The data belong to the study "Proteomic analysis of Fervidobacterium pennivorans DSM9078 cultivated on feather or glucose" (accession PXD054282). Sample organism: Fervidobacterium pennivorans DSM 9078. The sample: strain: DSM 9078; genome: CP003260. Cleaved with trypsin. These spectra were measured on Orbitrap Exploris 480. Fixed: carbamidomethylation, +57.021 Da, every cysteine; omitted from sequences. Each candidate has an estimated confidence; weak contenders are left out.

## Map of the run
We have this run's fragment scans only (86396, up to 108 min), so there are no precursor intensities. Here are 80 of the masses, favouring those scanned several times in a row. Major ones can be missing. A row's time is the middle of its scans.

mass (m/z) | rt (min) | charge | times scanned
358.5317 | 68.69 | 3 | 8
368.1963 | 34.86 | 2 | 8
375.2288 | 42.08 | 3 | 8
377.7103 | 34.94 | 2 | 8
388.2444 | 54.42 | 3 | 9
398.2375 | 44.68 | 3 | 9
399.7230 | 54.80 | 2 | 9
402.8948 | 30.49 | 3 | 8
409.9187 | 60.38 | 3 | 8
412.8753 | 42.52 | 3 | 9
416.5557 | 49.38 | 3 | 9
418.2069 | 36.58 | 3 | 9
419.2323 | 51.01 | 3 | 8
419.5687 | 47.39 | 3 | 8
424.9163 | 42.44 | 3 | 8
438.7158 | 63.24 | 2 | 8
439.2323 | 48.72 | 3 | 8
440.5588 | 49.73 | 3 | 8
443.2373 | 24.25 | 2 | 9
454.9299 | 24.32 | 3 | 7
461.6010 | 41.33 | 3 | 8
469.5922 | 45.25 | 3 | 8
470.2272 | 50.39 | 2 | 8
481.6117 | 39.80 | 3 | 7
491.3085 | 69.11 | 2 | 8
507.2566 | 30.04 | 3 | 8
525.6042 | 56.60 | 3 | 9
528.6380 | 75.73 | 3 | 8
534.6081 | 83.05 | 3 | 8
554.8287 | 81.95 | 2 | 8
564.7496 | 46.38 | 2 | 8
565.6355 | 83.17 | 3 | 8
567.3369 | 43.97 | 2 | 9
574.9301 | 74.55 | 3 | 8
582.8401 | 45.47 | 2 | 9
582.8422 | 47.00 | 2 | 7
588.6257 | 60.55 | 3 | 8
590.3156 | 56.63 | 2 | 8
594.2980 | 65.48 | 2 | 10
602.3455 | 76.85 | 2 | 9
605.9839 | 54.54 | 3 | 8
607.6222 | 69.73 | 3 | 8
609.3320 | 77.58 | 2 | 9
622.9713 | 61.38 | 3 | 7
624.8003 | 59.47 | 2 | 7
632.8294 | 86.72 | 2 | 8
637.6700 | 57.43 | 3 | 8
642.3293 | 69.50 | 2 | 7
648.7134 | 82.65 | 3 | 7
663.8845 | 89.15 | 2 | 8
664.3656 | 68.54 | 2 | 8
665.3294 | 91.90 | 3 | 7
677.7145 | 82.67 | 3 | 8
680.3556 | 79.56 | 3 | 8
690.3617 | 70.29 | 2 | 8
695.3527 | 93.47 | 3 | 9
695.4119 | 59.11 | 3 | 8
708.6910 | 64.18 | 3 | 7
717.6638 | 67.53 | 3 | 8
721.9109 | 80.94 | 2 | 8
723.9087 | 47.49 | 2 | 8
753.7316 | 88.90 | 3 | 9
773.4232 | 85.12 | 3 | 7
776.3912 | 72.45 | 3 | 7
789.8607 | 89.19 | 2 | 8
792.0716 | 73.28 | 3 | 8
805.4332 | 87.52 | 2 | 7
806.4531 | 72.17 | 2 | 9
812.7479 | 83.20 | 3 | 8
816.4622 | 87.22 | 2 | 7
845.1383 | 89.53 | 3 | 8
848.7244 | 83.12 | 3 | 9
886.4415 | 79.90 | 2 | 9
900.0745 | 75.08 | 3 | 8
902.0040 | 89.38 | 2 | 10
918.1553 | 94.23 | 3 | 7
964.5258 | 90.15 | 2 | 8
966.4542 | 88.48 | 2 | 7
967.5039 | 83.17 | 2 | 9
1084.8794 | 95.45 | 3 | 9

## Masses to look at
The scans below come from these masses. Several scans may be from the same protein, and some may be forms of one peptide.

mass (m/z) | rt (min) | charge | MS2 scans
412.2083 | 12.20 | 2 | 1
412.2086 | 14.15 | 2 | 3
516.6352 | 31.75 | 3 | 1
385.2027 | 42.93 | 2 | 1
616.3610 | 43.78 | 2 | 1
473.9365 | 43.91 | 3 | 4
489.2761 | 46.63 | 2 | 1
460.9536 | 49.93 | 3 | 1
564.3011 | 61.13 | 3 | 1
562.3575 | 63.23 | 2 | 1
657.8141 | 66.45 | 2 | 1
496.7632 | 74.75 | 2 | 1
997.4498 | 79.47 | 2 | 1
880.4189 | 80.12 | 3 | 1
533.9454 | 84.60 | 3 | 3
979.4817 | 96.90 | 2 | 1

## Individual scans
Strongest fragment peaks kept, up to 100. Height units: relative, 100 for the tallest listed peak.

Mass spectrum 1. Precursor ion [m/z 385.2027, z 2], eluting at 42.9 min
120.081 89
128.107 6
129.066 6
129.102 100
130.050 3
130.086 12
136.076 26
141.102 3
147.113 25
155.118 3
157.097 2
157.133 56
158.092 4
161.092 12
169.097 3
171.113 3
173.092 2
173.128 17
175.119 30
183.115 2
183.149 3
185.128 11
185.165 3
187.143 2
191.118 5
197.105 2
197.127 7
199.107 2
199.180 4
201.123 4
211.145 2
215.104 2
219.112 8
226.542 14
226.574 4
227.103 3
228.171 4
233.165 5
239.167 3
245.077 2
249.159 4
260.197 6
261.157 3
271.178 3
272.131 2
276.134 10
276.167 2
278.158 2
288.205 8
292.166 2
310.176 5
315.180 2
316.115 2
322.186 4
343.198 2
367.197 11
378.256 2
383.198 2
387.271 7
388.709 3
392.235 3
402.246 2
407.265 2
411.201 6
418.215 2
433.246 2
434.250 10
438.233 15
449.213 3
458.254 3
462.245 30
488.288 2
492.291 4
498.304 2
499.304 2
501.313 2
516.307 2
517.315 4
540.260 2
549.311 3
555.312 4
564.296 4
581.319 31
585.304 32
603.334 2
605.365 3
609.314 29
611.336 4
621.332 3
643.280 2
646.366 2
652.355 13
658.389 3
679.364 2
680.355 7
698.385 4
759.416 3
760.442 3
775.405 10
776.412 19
Fragment ions:
| m/z | ion |
|---|---|
| 120.081 | imm(F) |
| 161.092 | y2 |
| 197.105 | b2-NH3 |
| 315.180 | b3 |
| 434.250 | a4 |
| 462.245 | b4 |
| 581.319 | a5 |
| 609.314 | b5 |
| 652.355 | a6 |
| 680.355 | b6 |
Rank 1: RGTFFAA (30%)
Protein: Glycoside hydrolase family 13 (Ferpe_1722, H9UE35), if the peptide is right

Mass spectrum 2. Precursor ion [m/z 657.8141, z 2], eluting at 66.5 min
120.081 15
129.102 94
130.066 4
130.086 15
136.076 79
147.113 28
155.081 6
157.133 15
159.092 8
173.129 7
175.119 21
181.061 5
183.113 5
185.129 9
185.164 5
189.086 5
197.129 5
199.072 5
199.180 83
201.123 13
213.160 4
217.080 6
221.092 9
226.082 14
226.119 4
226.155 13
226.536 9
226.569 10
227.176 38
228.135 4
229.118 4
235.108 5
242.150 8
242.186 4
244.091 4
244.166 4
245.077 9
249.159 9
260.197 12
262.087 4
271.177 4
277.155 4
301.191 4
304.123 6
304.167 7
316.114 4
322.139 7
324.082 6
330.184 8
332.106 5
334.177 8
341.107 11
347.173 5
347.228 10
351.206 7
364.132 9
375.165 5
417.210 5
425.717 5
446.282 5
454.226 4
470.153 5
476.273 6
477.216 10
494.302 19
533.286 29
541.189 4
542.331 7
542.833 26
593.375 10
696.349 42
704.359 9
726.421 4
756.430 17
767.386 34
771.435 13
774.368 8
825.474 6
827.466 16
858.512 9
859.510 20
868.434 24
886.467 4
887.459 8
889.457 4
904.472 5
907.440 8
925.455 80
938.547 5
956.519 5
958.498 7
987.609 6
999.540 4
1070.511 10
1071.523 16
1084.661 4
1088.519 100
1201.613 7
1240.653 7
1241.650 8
Fragment ions:
| m/z | ion |
|---|---|
| 120.081 | imm(F) |
| 129.102 | y1-H2O |
| 130.086 | y1-NH3 |
| 136.076 | imm(Y) |
| 147.113 | y1 |
| 226.082 | b2-H2O |
| 242.186 | y2-H2O |
| 244.091 | b2 |
| 260.197 | y2 |
| 316.114 | internal DEA |
| 334.177 | internal AYV |
| 341.107 | b3-H2O |
| 347.228 | y3 |
| 470.153 | b4-H2O |
| 494.302 | y4 |
| 541.189 | b5-H2O |
| 593.375 | y5 |
| 756.430 | y6 |
| 827.466 | y7 |
| 956.519 | y8 |
| 1071.523 | y9 |
Rank 1: ENDEAYVFSIK (99%)
Protein: Glycoside hydrolase family 13 (Ferpe_1722, H9UE35)

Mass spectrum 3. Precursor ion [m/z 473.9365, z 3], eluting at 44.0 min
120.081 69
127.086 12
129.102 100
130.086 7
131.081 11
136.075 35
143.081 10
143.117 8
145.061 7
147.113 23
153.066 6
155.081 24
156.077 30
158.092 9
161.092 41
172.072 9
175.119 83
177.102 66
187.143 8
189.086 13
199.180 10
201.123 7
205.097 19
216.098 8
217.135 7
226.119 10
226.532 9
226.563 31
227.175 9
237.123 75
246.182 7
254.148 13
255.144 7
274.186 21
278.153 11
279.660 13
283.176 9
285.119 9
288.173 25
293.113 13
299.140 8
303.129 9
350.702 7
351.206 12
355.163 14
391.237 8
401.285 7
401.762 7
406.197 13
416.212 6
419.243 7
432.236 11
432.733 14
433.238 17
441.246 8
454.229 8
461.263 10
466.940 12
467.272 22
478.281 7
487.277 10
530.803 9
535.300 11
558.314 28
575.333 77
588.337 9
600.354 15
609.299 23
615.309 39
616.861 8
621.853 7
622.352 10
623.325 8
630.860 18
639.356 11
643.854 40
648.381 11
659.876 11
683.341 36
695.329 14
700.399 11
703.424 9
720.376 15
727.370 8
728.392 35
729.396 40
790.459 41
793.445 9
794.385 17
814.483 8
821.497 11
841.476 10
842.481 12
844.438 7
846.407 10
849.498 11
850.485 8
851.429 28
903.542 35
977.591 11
Fragment ions:
| m/z | ion |
|---|---|
| 120.081 | imm(F) |
| 158.092 | y1-NH3 |
| 161.092 | a2 |
| 175.119 | y1 |
| 189.086 | b2 |
| 216.098 | internal GGT |
| 254.148 | internal PVG |
| 279.660 | y5-NH3 2+ |
| 285.119 | b4-H2O |
| 288.173 | y5 2+ |
| 303.129 | b4 |
| 478.281 | y4 |
| 558.314 | y5-NH3 |
| 575.333 | y5 |
| 659.876 | y13 2+ |
| 703.424 | y6 |
| 790.459 | y7 |
| 903.542 | y8 |
Rank 1: TSGGTILSKPVGFR (99%)
Protein: Glycoside hydrolase family 13 (Ferpe_1722, H9UE35)

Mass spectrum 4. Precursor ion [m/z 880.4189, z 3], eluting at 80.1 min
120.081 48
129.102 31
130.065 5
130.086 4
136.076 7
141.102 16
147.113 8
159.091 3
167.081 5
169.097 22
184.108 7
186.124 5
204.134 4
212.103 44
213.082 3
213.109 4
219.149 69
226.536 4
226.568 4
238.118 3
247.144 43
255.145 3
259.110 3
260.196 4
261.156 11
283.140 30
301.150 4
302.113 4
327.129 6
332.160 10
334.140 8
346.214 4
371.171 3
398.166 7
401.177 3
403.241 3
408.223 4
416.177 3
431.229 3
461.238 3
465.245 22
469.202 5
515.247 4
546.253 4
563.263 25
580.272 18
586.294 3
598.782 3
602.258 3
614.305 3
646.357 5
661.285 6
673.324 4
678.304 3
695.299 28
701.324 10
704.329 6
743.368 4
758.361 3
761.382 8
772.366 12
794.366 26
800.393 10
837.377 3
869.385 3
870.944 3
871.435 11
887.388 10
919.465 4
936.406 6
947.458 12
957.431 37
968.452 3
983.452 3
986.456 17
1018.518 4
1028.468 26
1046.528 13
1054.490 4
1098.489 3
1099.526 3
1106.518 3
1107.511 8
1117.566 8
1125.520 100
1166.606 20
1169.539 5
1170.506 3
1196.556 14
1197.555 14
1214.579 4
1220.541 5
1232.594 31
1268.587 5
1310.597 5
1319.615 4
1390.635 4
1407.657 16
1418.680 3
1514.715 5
Fragment ions:
| m/z | ion |
|---|---|
| 120.081 | imm(F) |
| 129.102 | y1-H2O |
| 130.086 | y1-NH3 |
| 136.076 | imm(Y) |
| 141.102 | internal AP-CO |
| 147.113 | y1 |
| 159.091 | imm(W) |
| 169.097 | internal AP |
| 184.108 | internal PN-CO |
| 186.124 | y2-H2O |
| 204.134 | y2 |
| 212.103 | internal PN |
| 219.149 | a2 |
| 247.144 | b2 |
| 261.156 | y3 |
| 283.140 | internal PNA |
| 301.150 | internal DGK |
| 302.113 | internal DW |
| 327.129 | internal DPN |
| 332.160 | internal PAY |
| 346.214 | b3 |
| 398.166 | internal ADPN |
| 408.223 | y4 |
| 416.177 | internal DGKD |
| 431.229 | internal PAYV |
| 461.238 | b4 |
| 465.245 | y5 |
| 546.253 | internal PAYVD |
| 563.263 | y11 2+ |
| 580.272 | y6 |
| 598.782 | y12 2+ |
| 646.357 | b6 |
| 661.285 | internal PAYVDD |
| 695.299 | y7 |
| 704.329 | y14 2+ |
| 743.368 | b7-H2O |
| 761.382 | b7 |
| 794.366 | y8 |
| 919.465 | a8 |
| 947.458 | b8 |
| 957.431 | y9 |
| 1028.468 | y10 |
| 1046.528 | b9 |
| 1107.511 | y11-H2O |
| 1117.566 | b10 |
| 1125.520 | y11 |
| 1196.556 | y12 |
| 1197.555 | y12 iso1 |
| 1214.579 | b11-H2O |
| 1232.594 | b11 |
| 1310.597 | y13 |
| 1390.635 | y14-NH3 |
| 1407.657 | y14 |
| 1514.715 | b14 |
Rank 1: FVVDGKDWVADPNAPAYVDDGFGGK (99%)
Protein: Glycoside hydrolase family 13 (Ferpe_1722, H9UE35)

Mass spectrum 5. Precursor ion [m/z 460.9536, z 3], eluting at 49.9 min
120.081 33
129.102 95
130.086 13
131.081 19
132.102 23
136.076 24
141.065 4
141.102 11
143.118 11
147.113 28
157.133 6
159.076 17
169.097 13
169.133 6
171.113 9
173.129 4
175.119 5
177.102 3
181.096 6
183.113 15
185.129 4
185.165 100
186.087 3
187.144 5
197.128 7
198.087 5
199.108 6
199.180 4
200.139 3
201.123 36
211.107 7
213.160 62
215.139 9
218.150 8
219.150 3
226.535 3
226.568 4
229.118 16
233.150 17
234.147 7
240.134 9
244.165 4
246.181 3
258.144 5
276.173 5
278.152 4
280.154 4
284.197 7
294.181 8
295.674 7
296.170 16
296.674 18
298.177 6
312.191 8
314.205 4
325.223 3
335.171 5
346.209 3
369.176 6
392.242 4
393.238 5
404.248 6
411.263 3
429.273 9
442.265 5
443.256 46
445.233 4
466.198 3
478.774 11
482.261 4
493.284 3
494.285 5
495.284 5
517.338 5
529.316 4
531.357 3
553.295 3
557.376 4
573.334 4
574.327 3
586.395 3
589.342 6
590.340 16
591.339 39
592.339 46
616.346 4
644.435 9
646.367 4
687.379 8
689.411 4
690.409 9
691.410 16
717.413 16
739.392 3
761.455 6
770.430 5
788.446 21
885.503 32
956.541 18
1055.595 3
Fragment ions:
| m/z | ion |
|---|---|
| 129.102 | y1-H2O |
| 130.086 | y1-NH3 |
| 147.113 | y1 |
| 185.165 | a2 |
| 213.160 | b2 |
| 240.134 | internal APA |
| 258.144 | y2-H2O |
| 284.197 | internal IVA |
| 369.176 | internal PAAE |
| 404.248 | y3 |
| 442.265 | internal AEIK |
| 443.256 | y8 2+ |
| 478.774 | y9 2+ |
| 482.261 | internal PAAEI |
| 517.338 | y4 |
| 717.413 | y6 |
| 788.446 | y7 |
| 885.503 | y8 |
| 956.541 | y9 |
Rank 1: LVIVAPAAEIKEK (99%)
Protein: Glycoside hydrolase family 13 (Ferpe_1722, H9UE35)

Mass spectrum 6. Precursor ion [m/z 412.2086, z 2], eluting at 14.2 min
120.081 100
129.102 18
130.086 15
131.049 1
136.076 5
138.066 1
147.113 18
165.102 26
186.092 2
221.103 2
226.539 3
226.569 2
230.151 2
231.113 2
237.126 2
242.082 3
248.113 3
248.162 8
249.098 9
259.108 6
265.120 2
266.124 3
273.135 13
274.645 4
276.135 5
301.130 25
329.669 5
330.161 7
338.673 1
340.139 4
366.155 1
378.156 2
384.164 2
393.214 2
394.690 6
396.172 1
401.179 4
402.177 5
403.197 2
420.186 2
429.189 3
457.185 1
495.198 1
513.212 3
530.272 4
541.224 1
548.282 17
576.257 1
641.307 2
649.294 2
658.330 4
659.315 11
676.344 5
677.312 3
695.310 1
Fragment ions:
| m/z | ion |
|---|---|
| 259.108 | b2-NH3 |
| 274.645 | y5 2+ |
| 276.135 | b2 |
| 403.197 | precursor-H2O 2+ |
| 530.272 | y5-H2O |
| 548.282 | y5 |
| 649.294 | b6 |
| 677.312 | y6-H2O |
| 695.310 | y6 |
Rank 1: KM[Oxidation]TASNR (35%)
Protein: Glycoside hydrolase family 13 (Ferpe_1722, H9UE35), if the peptide is right

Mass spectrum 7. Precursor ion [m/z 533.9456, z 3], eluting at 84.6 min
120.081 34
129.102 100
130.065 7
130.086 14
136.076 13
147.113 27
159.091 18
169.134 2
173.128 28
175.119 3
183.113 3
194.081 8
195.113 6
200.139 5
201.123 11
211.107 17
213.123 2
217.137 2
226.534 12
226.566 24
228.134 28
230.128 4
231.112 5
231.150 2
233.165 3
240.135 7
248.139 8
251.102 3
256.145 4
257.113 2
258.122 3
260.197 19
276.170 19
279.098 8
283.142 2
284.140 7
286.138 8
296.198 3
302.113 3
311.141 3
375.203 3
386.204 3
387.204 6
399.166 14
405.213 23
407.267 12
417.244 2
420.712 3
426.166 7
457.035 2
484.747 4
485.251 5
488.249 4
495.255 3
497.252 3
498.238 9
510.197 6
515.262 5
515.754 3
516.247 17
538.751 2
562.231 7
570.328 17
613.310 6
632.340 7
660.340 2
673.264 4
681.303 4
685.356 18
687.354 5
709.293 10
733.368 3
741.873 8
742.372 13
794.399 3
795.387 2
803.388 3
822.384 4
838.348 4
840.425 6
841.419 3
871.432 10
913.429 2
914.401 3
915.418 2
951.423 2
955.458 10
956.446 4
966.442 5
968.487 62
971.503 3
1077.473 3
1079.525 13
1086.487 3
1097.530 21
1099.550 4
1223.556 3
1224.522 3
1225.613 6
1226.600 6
Fragment ions:
| m/z | ion |
|---|---|
| 120.081 | imm(F) |
| 129.102 | y1-H2O |
| 130.086 | y1-NH3 |
| 136.076 | imm(Y) |
| 147.113 | y1 |
| 159.091 | imm(W) |
| 200.139 | a2 |
| 211.107 | b2-NH3 |
| 228.134 | b2 |
| 251.102 | internal DY-CO |
| 256.145 | internal PW-CO |
| 260.197 | y2 |
| 276.170 | internal FK |
| 279.098 | internal DY |
| 283.142 | internal YF-CO |
| 284.140 | internal PW |
| 302.113 | internal WD |
| 311.141 | internal YF |
| 375.203 | b3 |
| 387.204 | internal FKE-H2O |
| 399.166 | internal PWD |
| 405.213 | internal FKE |
| 407.267 | y3 |
| 426.166 | internal DYF |
| 484.747 | y7 2+ |
| 515.754 | b8 2+ |
| 562.231 | internal PWDY |
| 570.328 | y4 |
| 613.310 | y9 2+ |
| 632.340 | b5 |
| 685.356 | y5 |
| 709.293 | internal PWDYF |
| 741.873 | y11-H2O 2+ |
| 742.372 | y11-NH3 2+ |
| 822.384 | internal PWDYFI |
| 871.432 | y6 |
| 968.487 | y7 |
| 1079.525 | y8-H2O |
| 1097.530 | y8 |
Rank 1: VQFKEPWDYFIK (99%)
Protein: Glycoside hydrolase family 13 (Ferpe_1722, H9UE35)

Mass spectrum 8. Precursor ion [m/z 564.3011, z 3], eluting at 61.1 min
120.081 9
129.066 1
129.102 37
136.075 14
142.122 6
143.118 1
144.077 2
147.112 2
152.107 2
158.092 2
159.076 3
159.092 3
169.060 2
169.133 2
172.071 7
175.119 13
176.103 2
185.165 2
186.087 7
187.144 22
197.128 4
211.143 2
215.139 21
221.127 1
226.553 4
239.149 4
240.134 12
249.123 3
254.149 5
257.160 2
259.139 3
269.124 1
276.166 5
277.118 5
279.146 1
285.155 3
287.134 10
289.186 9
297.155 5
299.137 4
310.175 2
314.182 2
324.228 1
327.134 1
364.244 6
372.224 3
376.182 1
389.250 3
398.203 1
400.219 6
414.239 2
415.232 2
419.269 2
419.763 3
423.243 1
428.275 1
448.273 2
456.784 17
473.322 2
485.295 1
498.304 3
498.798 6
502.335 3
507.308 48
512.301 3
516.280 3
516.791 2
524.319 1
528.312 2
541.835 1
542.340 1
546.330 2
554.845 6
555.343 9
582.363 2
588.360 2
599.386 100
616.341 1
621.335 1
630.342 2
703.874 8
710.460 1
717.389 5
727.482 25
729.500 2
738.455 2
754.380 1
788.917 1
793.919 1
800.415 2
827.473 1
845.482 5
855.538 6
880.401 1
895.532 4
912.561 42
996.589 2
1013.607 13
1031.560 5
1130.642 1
Fragment ions:
| m/z | ion |
|---|---|
| 120.081 | imm(F) |
| 144.077 | a2 |
| 158.092 | y1-NH3 |
| 159.092 | imm(W) |
| 172.071 | b2 |
| 175.119 | y1 |
| 257.160 | a3 |
| 285.155 | b3 |
| 414.239 | y7-H2O 2+ |
| 423.243 | y7 2+ |
| 473.322 | y4 |
| 516.280 | y8 2+ |
| 621.335 | y10-H2O 2+ |
| 630.342 | y10 2+ |
| 703.874 | y11 2+ |
| 717.389 | y6 |
| 827.473 | y7-H2O |
| 845.482 | y7 |
| 1031.560 | y8 |
Rank 1: NGIFEVWKEDGKLR (90%)
Protein: Glycoside hydrolase family 13 (Ferpe_1722, H9UE35)

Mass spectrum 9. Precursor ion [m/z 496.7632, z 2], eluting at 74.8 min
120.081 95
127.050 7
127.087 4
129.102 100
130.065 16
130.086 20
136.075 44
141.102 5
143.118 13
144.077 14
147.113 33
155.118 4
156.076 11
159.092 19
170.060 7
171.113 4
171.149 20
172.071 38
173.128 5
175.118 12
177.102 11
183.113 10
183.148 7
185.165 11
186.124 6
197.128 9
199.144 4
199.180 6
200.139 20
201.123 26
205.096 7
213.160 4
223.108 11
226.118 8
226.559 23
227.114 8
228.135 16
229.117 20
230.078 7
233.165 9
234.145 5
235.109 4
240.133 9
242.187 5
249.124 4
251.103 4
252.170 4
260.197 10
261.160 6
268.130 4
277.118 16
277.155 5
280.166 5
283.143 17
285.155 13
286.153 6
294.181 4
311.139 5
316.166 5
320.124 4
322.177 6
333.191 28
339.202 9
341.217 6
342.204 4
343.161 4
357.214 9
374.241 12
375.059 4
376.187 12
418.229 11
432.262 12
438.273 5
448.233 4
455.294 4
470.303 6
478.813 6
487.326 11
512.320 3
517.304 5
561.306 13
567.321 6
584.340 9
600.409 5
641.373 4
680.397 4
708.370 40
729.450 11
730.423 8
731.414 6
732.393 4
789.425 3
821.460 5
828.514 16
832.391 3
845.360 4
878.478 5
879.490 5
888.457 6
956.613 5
Compared with scan 8, this peptide measures about 698.37 Da lighter. The peaks in common include scan 8's b2 and b3. Moved by the same mass: scan 8's y7 to 147.113 (y1 here), y8 to 333.191 (y2 here).
Fragment ions:
| m/z | ion |
|---|---|
| 120.081 | imm(F) |
| 129.102 | y1-H2O |
| 130.086 | y1-NH3 |
| 144.077 | a2 |
| 147.113 | y1 |
| 159.092 | imm(W) |
| 172.071 | b2 |
| 268.130 | b3-NH3 |
| 285.155 | b3 |
| 316.166 | y2-NH3 |
| 333.191 | y2 |
| 376.187 | internal FEV |
| 432.262 | y3 |
| 561.306 | y4 |
| 708.370 | y5 |
| 821.460 | y6 |
| 878.478 | y7 |
Rank 1: NGIFEVWK (99%)
Protein: Glycoside hydrolase family 13 (Ferpe_1722, H9UE35)

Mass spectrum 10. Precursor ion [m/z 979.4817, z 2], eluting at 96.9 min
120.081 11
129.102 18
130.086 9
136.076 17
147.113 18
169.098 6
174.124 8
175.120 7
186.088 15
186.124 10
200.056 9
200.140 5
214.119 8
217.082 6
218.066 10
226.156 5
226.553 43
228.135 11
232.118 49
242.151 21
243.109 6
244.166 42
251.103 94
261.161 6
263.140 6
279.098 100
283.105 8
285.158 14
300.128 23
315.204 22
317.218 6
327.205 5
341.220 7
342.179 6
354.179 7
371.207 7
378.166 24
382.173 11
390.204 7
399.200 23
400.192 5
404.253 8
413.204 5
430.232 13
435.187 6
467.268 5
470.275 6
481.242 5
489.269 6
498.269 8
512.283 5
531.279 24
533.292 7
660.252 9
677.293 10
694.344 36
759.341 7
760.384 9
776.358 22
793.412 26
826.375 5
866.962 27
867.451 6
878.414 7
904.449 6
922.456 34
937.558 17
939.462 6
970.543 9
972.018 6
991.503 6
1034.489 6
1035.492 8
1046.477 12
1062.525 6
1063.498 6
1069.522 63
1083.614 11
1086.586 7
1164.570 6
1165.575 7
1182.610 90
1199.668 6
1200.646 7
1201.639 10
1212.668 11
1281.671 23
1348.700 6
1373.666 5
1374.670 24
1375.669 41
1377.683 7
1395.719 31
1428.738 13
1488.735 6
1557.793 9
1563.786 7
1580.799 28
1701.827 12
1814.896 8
Fragment ions:
| m/z | ion |
|---|---|
| 120.081 | imm(F) |
| 129.102 | y1-H2O |
| 130.086 | y1-NH3 |
| 136.076 | imm(Y) |
| 147.113 | y1 |
| 169.098 | internal AP |
| 186.088 | internal GQ |
| 186.124 | internal NV-CO |
| 214.119 | internal NV |
| 217.082 | internal TD |
| 226.156 | y2-H2O |
| 243.109 | internal QN |
| 244.166 | y2 |
| 251.103 | a2 |
| 261.161 | internal LF |
| 263.140 | internal YV |
| 279.098 | b2 |
| 285.158 | internal VGQ |
| 315.204 | y3 |
| 327.205 | internal NVL |
| 342.179 | internal QNV |
| 378.166 | b3 |
| 390.204 | internal LFE |
| 399.200 | internal VGQN |
| 413.204 | y4-NH3 |
| 430.232 | y4 |
| 435.187 | b4 |
| 489.269 | internal VLFE |
| 531.279 | y5 |
| 677.293 | b6 |
| 694.344 | y6 |
| 776.358 | b7 |
| 793.412 | y7 |
| 904.449 | y8-H2O |
| 922.456 | y8 |
| 1069.522 | y9 |
| 1182.610 | y10 |
| 1281.671 | y11 |
| 1395.719 | y12 |
| 1563.786 | y14-NH3 |
| 1580.799 | y14 |
Rank 1: DYVGQNVLFEVYTDAPK (99%)
Protein: Glycoside hydrolase family 13 (Ferpe_1722, H9UE35)

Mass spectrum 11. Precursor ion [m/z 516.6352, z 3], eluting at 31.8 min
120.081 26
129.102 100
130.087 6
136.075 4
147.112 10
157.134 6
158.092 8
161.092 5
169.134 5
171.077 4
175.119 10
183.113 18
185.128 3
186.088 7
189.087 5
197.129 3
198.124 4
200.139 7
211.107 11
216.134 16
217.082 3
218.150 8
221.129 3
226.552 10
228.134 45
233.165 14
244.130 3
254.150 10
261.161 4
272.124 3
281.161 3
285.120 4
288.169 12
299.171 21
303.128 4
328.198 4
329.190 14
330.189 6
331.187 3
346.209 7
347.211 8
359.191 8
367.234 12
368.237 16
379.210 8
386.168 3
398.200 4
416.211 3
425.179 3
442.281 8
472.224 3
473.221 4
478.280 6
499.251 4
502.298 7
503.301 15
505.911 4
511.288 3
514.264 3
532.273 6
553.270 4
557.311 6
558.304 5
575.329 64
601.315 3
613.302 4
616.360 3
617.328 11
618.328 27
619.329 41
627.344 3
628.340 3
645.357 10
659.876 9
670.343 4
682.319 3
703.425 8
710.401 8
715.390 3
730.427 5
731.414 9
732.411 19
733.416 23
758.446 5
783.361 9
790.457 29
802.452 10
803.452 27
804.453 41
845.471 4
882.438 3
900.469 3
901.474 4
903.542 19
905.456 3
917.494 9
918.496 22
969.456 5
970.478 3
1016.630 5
Against scan 3, this peptide measures about 128.10 Da heavier. Shared peaks include scan 3's y1, y4, y5, y5 2+, y6, y7, y8 and y13 2+.
Fragment ions:
| m/z | ion |
|---|---|
| 120.081 | imm(F) |
| 158.092 | y1-NH3 |
| 175.119 | y1 |
| 254.150 | internal PVG |
| 288.169 | y5 2+ |
| 299.171 | b3-H2O |
| 303.128 | internal TSGG |
| 379.210 | y3 |
| 478.280 | y4 |
| 514.264 | b6-H2O |
| 532.273 | b6 |
| 558.304 | y5-NH3 |
| 575.329 | y5 |
| 616.360 | y12 2+ |
| 627.344 | b7-H2O |
| 645.357 | b7 |
| 659.876 | y13 2+ |
| 703.425 | y6 |
| 710.401 | y14 2+ |
| 758.446 | b8 |
| 790.457 | y7 |
| 845.471 | b9 |
| 903.542 | y8 |
| 1016.630 | y9 |
Rank 1: KTSGGTILSKPVGFR (99%)
Protein: Glycoside hydrolase family 13 (Ferpe_1722, H9UE35)
Another precursor seems to contribute: LFTSESVTEGHPDK [z=3] - y1 147.112, b2 261.161, y3 359.191, y5 553.270, y6 682.319, y7 783.361, y8 882.438

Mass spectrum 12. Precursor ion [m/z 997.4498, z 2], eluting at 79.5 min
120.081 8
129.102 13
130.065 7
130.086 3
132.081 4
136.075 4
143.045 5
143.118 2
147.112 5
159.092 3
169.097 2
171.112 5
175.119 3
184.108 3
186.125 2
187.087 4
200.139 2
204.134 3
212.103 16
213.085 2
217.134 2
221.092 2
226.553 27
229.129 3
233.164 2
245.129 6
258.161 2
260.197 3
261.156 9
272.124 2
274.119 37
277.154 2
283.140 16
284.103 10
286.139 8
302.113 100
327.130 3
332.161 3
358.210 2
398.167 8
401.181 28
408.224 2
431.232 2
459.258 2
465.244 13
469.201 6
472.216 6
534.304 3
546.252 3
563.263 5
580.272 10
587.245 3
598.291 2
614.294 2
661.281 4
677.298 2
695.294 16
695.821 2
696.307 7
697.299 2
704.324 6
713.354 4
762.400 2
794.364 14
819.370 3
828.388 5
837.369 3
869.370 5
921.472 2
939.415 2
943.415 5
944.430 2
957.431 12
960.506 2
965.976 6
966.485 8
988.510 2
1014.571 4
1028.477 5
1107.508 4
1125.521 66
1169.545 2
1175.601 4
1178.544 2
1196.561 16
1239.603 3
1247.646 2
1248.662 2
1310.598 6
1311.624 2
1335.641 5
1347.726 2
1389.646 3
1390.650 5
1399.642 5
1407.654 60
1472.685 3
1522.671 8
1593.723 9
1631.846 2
Relative to scan 4, the neutral mass is about 645.35 Da lighter. Recurring here: that scan's y9, y10, y11, y11 2+, y12, y13, y14 and y14 2+. Shifted by that mass: that scan's b8 to 302.113 (b2 here), b9 to 401.181 (b3 here), b10 to 472.216 (b4 here), b11 to 587.245 (b5 here), b14 to 869.370 (b8 here).
Fragment ions:
| m/z | ion |
|---|---|
| 120.081 | imm(F) |
| 129.102 | y1-H2O |
| 130.086 | y1-NH3 |
| 136.075 | imm(Y) |
| 143.118 | internal VA-CO |
| 147.112 | y1 |
| 159.092 | imm(W) |
| 169.097 | internal AP |
| 171.112 | internal VA |
| 184.108 | internal PN-CO |
| 186.125 | y2-H2O |
| 204.134 | y2 |
| 212.103 | internal PN |
| 213.085 | internal DP |
| 261.156 | y3 |
| 274.119 | a2 |
| 283.140 | internal PNA |
| 284.103 | b2-H2O |
| 286.139 | internal VAD |
| 302.113 | b2 |
| 327.130 | internal DPN |
| 332.161 | internal PAY |
| 398.167 | internal ADPN |
| 401.181 | b3 |
| 408.224 | y4 |
| 431.232 | internal PAYV |
| 465.244 | y5 |
| 472.216 | b4 |
| 546.252 | internal PAYVD |
| 563.263 | y11 2+ |
| 580.272 | y6 |
| 587.245 | b5 |
| 614.294 | internal PNAPAY |
| 661.281 | internal PAYVDD |
| 695.294 | y7 |
| 695.821 | y14-NH3 2+ |
| 704.324 | y14 2+ |
| 794.364 | y8 |
| 869.370 | b8 |
| 939.415 | y9-H2O |
| 957.431 | y9 |
| 1028.477 | y10 |
| 1107.508 | y11-H2O |
| 1125.521 | y11 |
| 1178.544 | y12-H2O |
| 1196.561 | y12 |
| 1310.598 | y13 |
| 1389.646 | y14-H2O |
| 1407.654 | y14 |
| 1522.671 | y15 |
| 1593.723 | y16 |
Rank 1: DWVADPNAPAYVDDGFGGK (99%)
Protein: Glycoside hydrolase family 13 (Ferpe_1722, H9UE35)

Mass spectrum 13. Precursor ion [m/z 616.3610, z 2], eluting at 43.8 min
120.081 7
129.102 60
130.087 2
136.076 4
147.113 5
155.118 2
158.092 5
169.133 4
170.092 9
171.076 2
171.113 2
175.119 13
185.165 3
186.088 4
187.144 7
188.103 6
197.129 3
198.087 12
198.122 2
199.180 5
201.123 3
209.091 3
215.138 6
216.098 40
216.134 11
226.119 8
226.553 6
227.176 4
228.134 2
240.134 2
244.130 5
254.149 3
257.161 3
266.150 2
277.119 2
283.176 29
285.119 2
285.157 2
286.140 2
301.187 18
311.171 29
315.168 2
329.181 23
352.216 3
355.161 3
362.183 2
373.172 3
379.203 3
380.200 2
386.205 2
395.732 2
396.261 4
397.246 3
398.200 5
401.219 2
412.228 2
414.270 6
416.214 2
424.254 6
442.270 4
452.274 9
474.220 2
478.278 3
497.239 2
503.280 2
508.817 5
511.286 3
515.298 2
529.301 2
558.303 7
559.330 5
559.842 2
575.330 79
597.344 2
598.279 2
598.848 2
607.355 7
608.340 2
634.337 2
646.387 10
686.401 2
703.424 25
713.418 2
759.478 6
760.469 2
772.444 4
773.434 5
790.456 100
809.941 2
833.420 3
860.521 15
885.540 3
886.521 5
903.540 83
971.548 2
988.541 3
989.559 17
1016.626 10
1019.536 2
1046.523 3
Relative to scan 3, this peptide measures about 188.08 Da lighter. Recurring here: scan 3's y1, y4, y5, y6, y7 and y8.
Fragment ions:
| m/z | ion |
|---|---|
| 120.081 | imm(F) |
| 158.092 | y1-NH3 |
| 169.133 | internal PV-CO |
| 175.119 | y1 |
| 187.144 | internal TI-CO |
| 188.103 | a3 |
| 197.129 | internal PV |
| 198.087 | b3-H2O |
| 198.122 | internal SK-H2O |
| 199.180 | internal IL-CO |
| 201.123 | internal LS |
| 215.138 | internal TI |
| 216.098 | b3 |
| 216.134 | internal SK |
| 227.176 | internal IL |
| 254.149 | internal PVG |
| 301.187 | a4 |
| 311.171 | b4-H2O |
| 329.181 | b4 |
| 352.216 | y6 2+ |
| 362.183 | y3-NH3 |
| 395.732 | y7 2+ |
| 401.219 | internal PVGF |
| 414.270 | a5 |
| 424.254 | b5-H2O |
| 442.270 | b5 |
| 452.274 | y8 2+ |
| 478.278 | y4 |
| 508.817 | y9 2+ |
| 511.286 | b6-H2O |
| 529.301 | b6 |
| 558.303 | y5-NH3 |
| 575.330 | y5 |
| 607.355 | precursor-H2O 2+ |
| 686.401 | y6-NH3 |
| 703.424 | y6 |
| 772.444 | y7-H2O |
| 773.434 | y7-NH3 |
| 790.456 | y7 |
| 886.521 | y8-NH3 |
| 903.540 | y8 |
| 1016.626 | y9 |
Rank 1: GGTILSKPVGFR (99%)
Protein: Glycoside hydrolase family 13 (Ferpe_1722, H9UE35)

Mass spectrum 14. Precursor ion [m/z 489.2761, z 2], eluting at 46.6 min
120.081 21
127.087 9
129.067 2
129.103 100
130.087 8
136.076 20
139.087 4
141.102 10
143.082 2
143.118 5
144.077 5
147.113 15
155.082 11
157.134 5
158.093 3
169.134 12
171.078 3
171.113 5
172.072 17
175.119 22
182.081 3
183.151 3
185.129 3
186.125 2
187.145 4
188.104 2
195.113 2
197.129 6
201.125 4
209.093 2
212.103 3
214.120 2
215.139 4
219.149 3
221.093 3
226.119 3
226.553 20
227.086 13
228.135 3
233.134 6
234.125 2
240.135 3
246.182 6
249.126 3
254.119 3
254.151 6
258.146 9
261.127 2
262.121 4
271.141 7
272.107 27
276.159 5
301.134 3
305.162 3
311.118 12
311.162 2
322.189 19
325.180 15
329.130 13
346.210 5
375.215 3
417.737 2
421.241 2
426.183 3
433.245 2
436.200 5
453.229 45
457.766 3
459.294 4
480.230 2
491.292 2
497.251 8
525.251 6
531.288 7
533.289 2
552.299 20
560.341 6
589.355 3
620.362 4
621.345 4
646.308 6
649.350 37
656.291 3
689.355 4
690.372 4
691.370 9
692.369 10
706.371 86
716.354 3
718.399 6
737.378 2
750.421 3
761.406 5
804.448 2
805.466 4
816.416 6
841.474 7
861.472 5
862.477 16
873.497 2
Fragment ions:
| m/z | ion |
|---|---|
| 120.081 | imm(F) |
| 129.103 | y1-H2O |
| 130.087 | y1-NH3 |
| 144.077 | a2 |
| 147.113 | y1 |
| 172.072 | b2 |
| 258.146 | y2-NH3 |
| 271.141 | b3 |
| 346.210 | y3 |
| 459.294 | y4 |
| 560.341 | y5 |
Rank 1: NGVFTLAQK (90%)
Protein: Glycoside hydrolase family 13 (Ferpe_1722, H9UE35)

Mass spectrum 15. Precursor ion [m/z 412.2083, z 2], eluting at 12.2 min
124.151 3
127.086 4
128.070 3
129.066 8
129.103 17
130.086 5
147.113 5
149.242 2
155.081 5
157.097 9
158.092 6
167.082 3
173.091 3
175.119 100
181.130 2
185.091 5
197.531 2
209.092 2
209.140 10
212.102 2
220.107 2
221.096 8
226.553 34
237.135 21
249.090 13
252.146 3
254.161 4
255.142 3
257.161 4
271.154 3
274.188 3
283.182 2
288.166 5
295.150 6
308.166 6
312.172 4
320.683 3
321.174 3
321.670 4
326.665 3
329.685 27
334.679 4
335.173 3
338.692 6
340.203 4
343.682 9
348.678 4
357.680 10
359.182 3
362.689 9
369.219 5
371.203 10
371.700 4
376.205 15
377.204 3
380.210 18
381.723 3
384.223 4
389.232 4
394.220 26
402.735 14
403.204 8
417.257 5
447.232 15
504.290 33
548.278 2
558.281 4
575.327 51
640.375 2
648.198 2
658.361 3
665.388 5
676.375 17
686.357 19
Fragment ions:
| m/z | ion |
|---|---|
| 129.103 | y1-H2O |
| 130.086 | y1-NH3 |
| 147.113 | y1 |
| 185.091 | b2-CH4SO |
| 221.096 | a2 |
| 249.090 | b2 |
| 288.166 | y5 2+ |
| 329.685 | y6-H2O 2+ |
| 338.692 | y6 2+ |
| 380.210 | precursor-CH4SO 2+ |
| 403.204 | precursor-H2O 2+ |
| 417.257 | y3 |
| 504.290 | y4 |
| 575.327 | y5 |
| 658.361 | y6-H2O |
| 676.375 | y6 |
Rank 1: M[Oxidation]TASNRK (99%)
Protein: Glycoside hydrolase family 13 (Ferpe_1722, H9UE35)

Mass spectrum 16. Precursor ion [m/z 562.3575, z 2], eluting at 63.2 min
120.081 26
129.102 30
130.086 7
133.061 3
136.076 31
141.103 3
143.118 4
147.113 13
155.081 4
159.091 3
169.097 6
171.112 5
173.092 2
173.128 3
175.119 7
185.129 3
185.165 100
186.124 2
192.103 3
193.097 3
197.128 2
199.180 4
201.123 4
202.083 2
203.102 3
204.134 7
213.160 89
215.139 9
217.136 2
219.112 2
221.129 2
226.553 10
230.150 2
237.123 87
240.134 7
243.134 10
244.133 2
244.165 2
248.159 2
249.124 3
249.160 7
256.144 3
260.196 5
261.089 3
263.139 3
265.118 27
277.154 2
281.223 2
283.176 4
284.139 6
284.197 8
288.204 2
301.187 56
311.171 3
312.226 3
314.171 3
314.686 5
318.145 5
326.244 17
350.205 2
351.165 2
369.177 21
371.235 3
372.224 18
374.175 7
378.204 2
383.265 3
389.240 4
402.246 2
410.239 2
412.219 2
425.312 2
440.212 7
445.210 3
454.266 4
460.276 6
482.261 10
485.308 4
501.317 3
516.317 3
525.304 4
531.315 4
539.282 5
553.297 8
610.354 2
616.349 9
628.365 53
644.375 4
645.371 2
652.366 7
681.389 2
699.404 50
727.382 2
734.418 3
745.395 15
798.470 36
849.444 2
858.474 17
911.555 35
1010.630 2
Compared with scan 5, this peptide measures about 257.14 Da lighter. Shared peaks include that scan's b2 and y1. Shifted by that mass, divided by the ion's charge: scan 5's y4 to 260.196 (y2 here), y6 to 460.276 (y4 here), y7 to 531.315 (y5 here), y8 to 628.365 (y6 here), y8 2+ to 314.686 (y6 2+ here).
Fragment ions:
| m/z | ion |
|---|---|
| 129.102 | y1-H2O |
| 130.086 | y1-NH3 |
| 141.103 | internal AP-CO |
| 143.118 | internal VA-CO |
| 147.113 | y1 |
| 169.097 | internal AP |
| 171.112 | internal VA |
| 185.165 | a2 |
| 213.160 | b2 |
| 215.139 | internal EI-CO |
| 240.134 | internal APA |
| 243.134 | internal EI |
| 260.196 | y2 |
| 284.197 | internal IVA |
| 311.171 | internal APAA |
| 312.226 | internal VIV |
| 314.171 | internal AEI |
| 314.686 | y6 2+ |
| 326.244 | b3 |
| 350.205 | y7 2+ |
| 369.177 | internal PAAE |
| 383.265 | internal VIVA |
| 389.240 | y3 |
| 425.312 | b4 |
| 460.276 | y4 |
| 482.261 | internal PAAEI |
| 531.315 | y5 |
| 610.354 | y6-H2O |
| 628.365 | y6 |
| 681.389 | y7-H2O |
| 699.404 | y7 |
| 798.470 | y8 |
| 911.555 | y9 |
| 1010.630 | y10 |
Rank 1: LVIVAPAAEIK (99%)
Protein: Glycoside hydrolase family 13 (Ferpe_1722, H9UE35)
Another precursor seems to contribute: TYLEMIAPGK [z=2] - y2 204.134, b2 265.118, y3 301.187, y4 372.224, b3 378.204, y5 485.308, y6 616.349, y7 745.395, y8 858.474

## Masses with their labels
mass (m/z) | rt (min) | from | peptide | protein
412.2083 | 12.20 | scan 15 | M[Oxidation]TASNRK | Glycoside hydrolase family 13 (H9UE35)
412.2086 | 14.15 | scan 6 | KM[Oxidation]TASNR (only a guess) | Glycoside hydrolase family 13 (H9UE35), if the peptide is right
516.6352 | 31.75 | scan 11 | KTSGGTILSKPVGFR | Glycoside hydrolase family 13 (H9UE35)
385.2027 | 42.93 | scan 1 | RGTFFAA (only a guess) | Glycoside hydrolase family 13 (H9UE35), if the peptide is right
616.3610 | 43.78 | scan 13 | GGTILSKPVGFR | Glycoside hydrolase family 13 (H9UE35)
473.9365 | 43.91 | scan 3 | TSGGTILSKPVGFR | Glycoside hydrolase family 13 (H9UE35)
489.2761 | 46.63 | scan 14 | NGVFTLAQK | Glycoside hydrolase family 13 (H9UE35)
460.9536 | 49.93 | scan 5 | LVIVAPAAEIKEK | Glycoside hydrolase family 13 (H9UE35)
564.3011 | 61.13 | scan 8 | NGIFEVWKEDGKLR | Glycoside hydrolase family 13 (H9UE35)
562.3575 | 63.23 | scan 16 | LVIVAPAAEIK | Glycoside hydrolase family 13 (H9UE35)
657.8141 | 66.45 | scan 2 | ENDEAYVFSIK | Glycoside hydrolase family 13 (H9UE35)
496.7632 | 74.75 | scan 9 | NGIFEVWK | Glycoside hydrolase family 13 (H9UE35)
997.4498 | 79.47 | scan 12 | DWVADPNAPAYVDDGFGGK | Glycoside hydrolase family 13 (H9UE35)
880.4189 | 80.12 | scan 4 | FVVDGKDWVADPNAPAYVDDGFGGK | Glycoside hydrolase family 13 (H9UE35)
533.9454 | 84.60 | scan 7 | VQFKEPWDYFIK | Glycoside hydrolase family 13 (H9UE35)
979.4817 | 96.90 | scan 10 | DYVGQNVLFEVYTDAPK | Glycoside hydrolase family 13 (H9UE35)

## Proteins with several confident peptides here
- Scans 2, 3, 4, 5, 7, 8, 9, 10, 11, 12, 13, 14, 15 and 16: 14 peptides of Glycoside hydrolase family 13 (Ferpe_1722, H9UE35). These scans cover residues 105-113, 117-129, 199-237, 310-347, 477-487 and 527-538 of its 663 residues. Scans 1 and 6 may belong here too.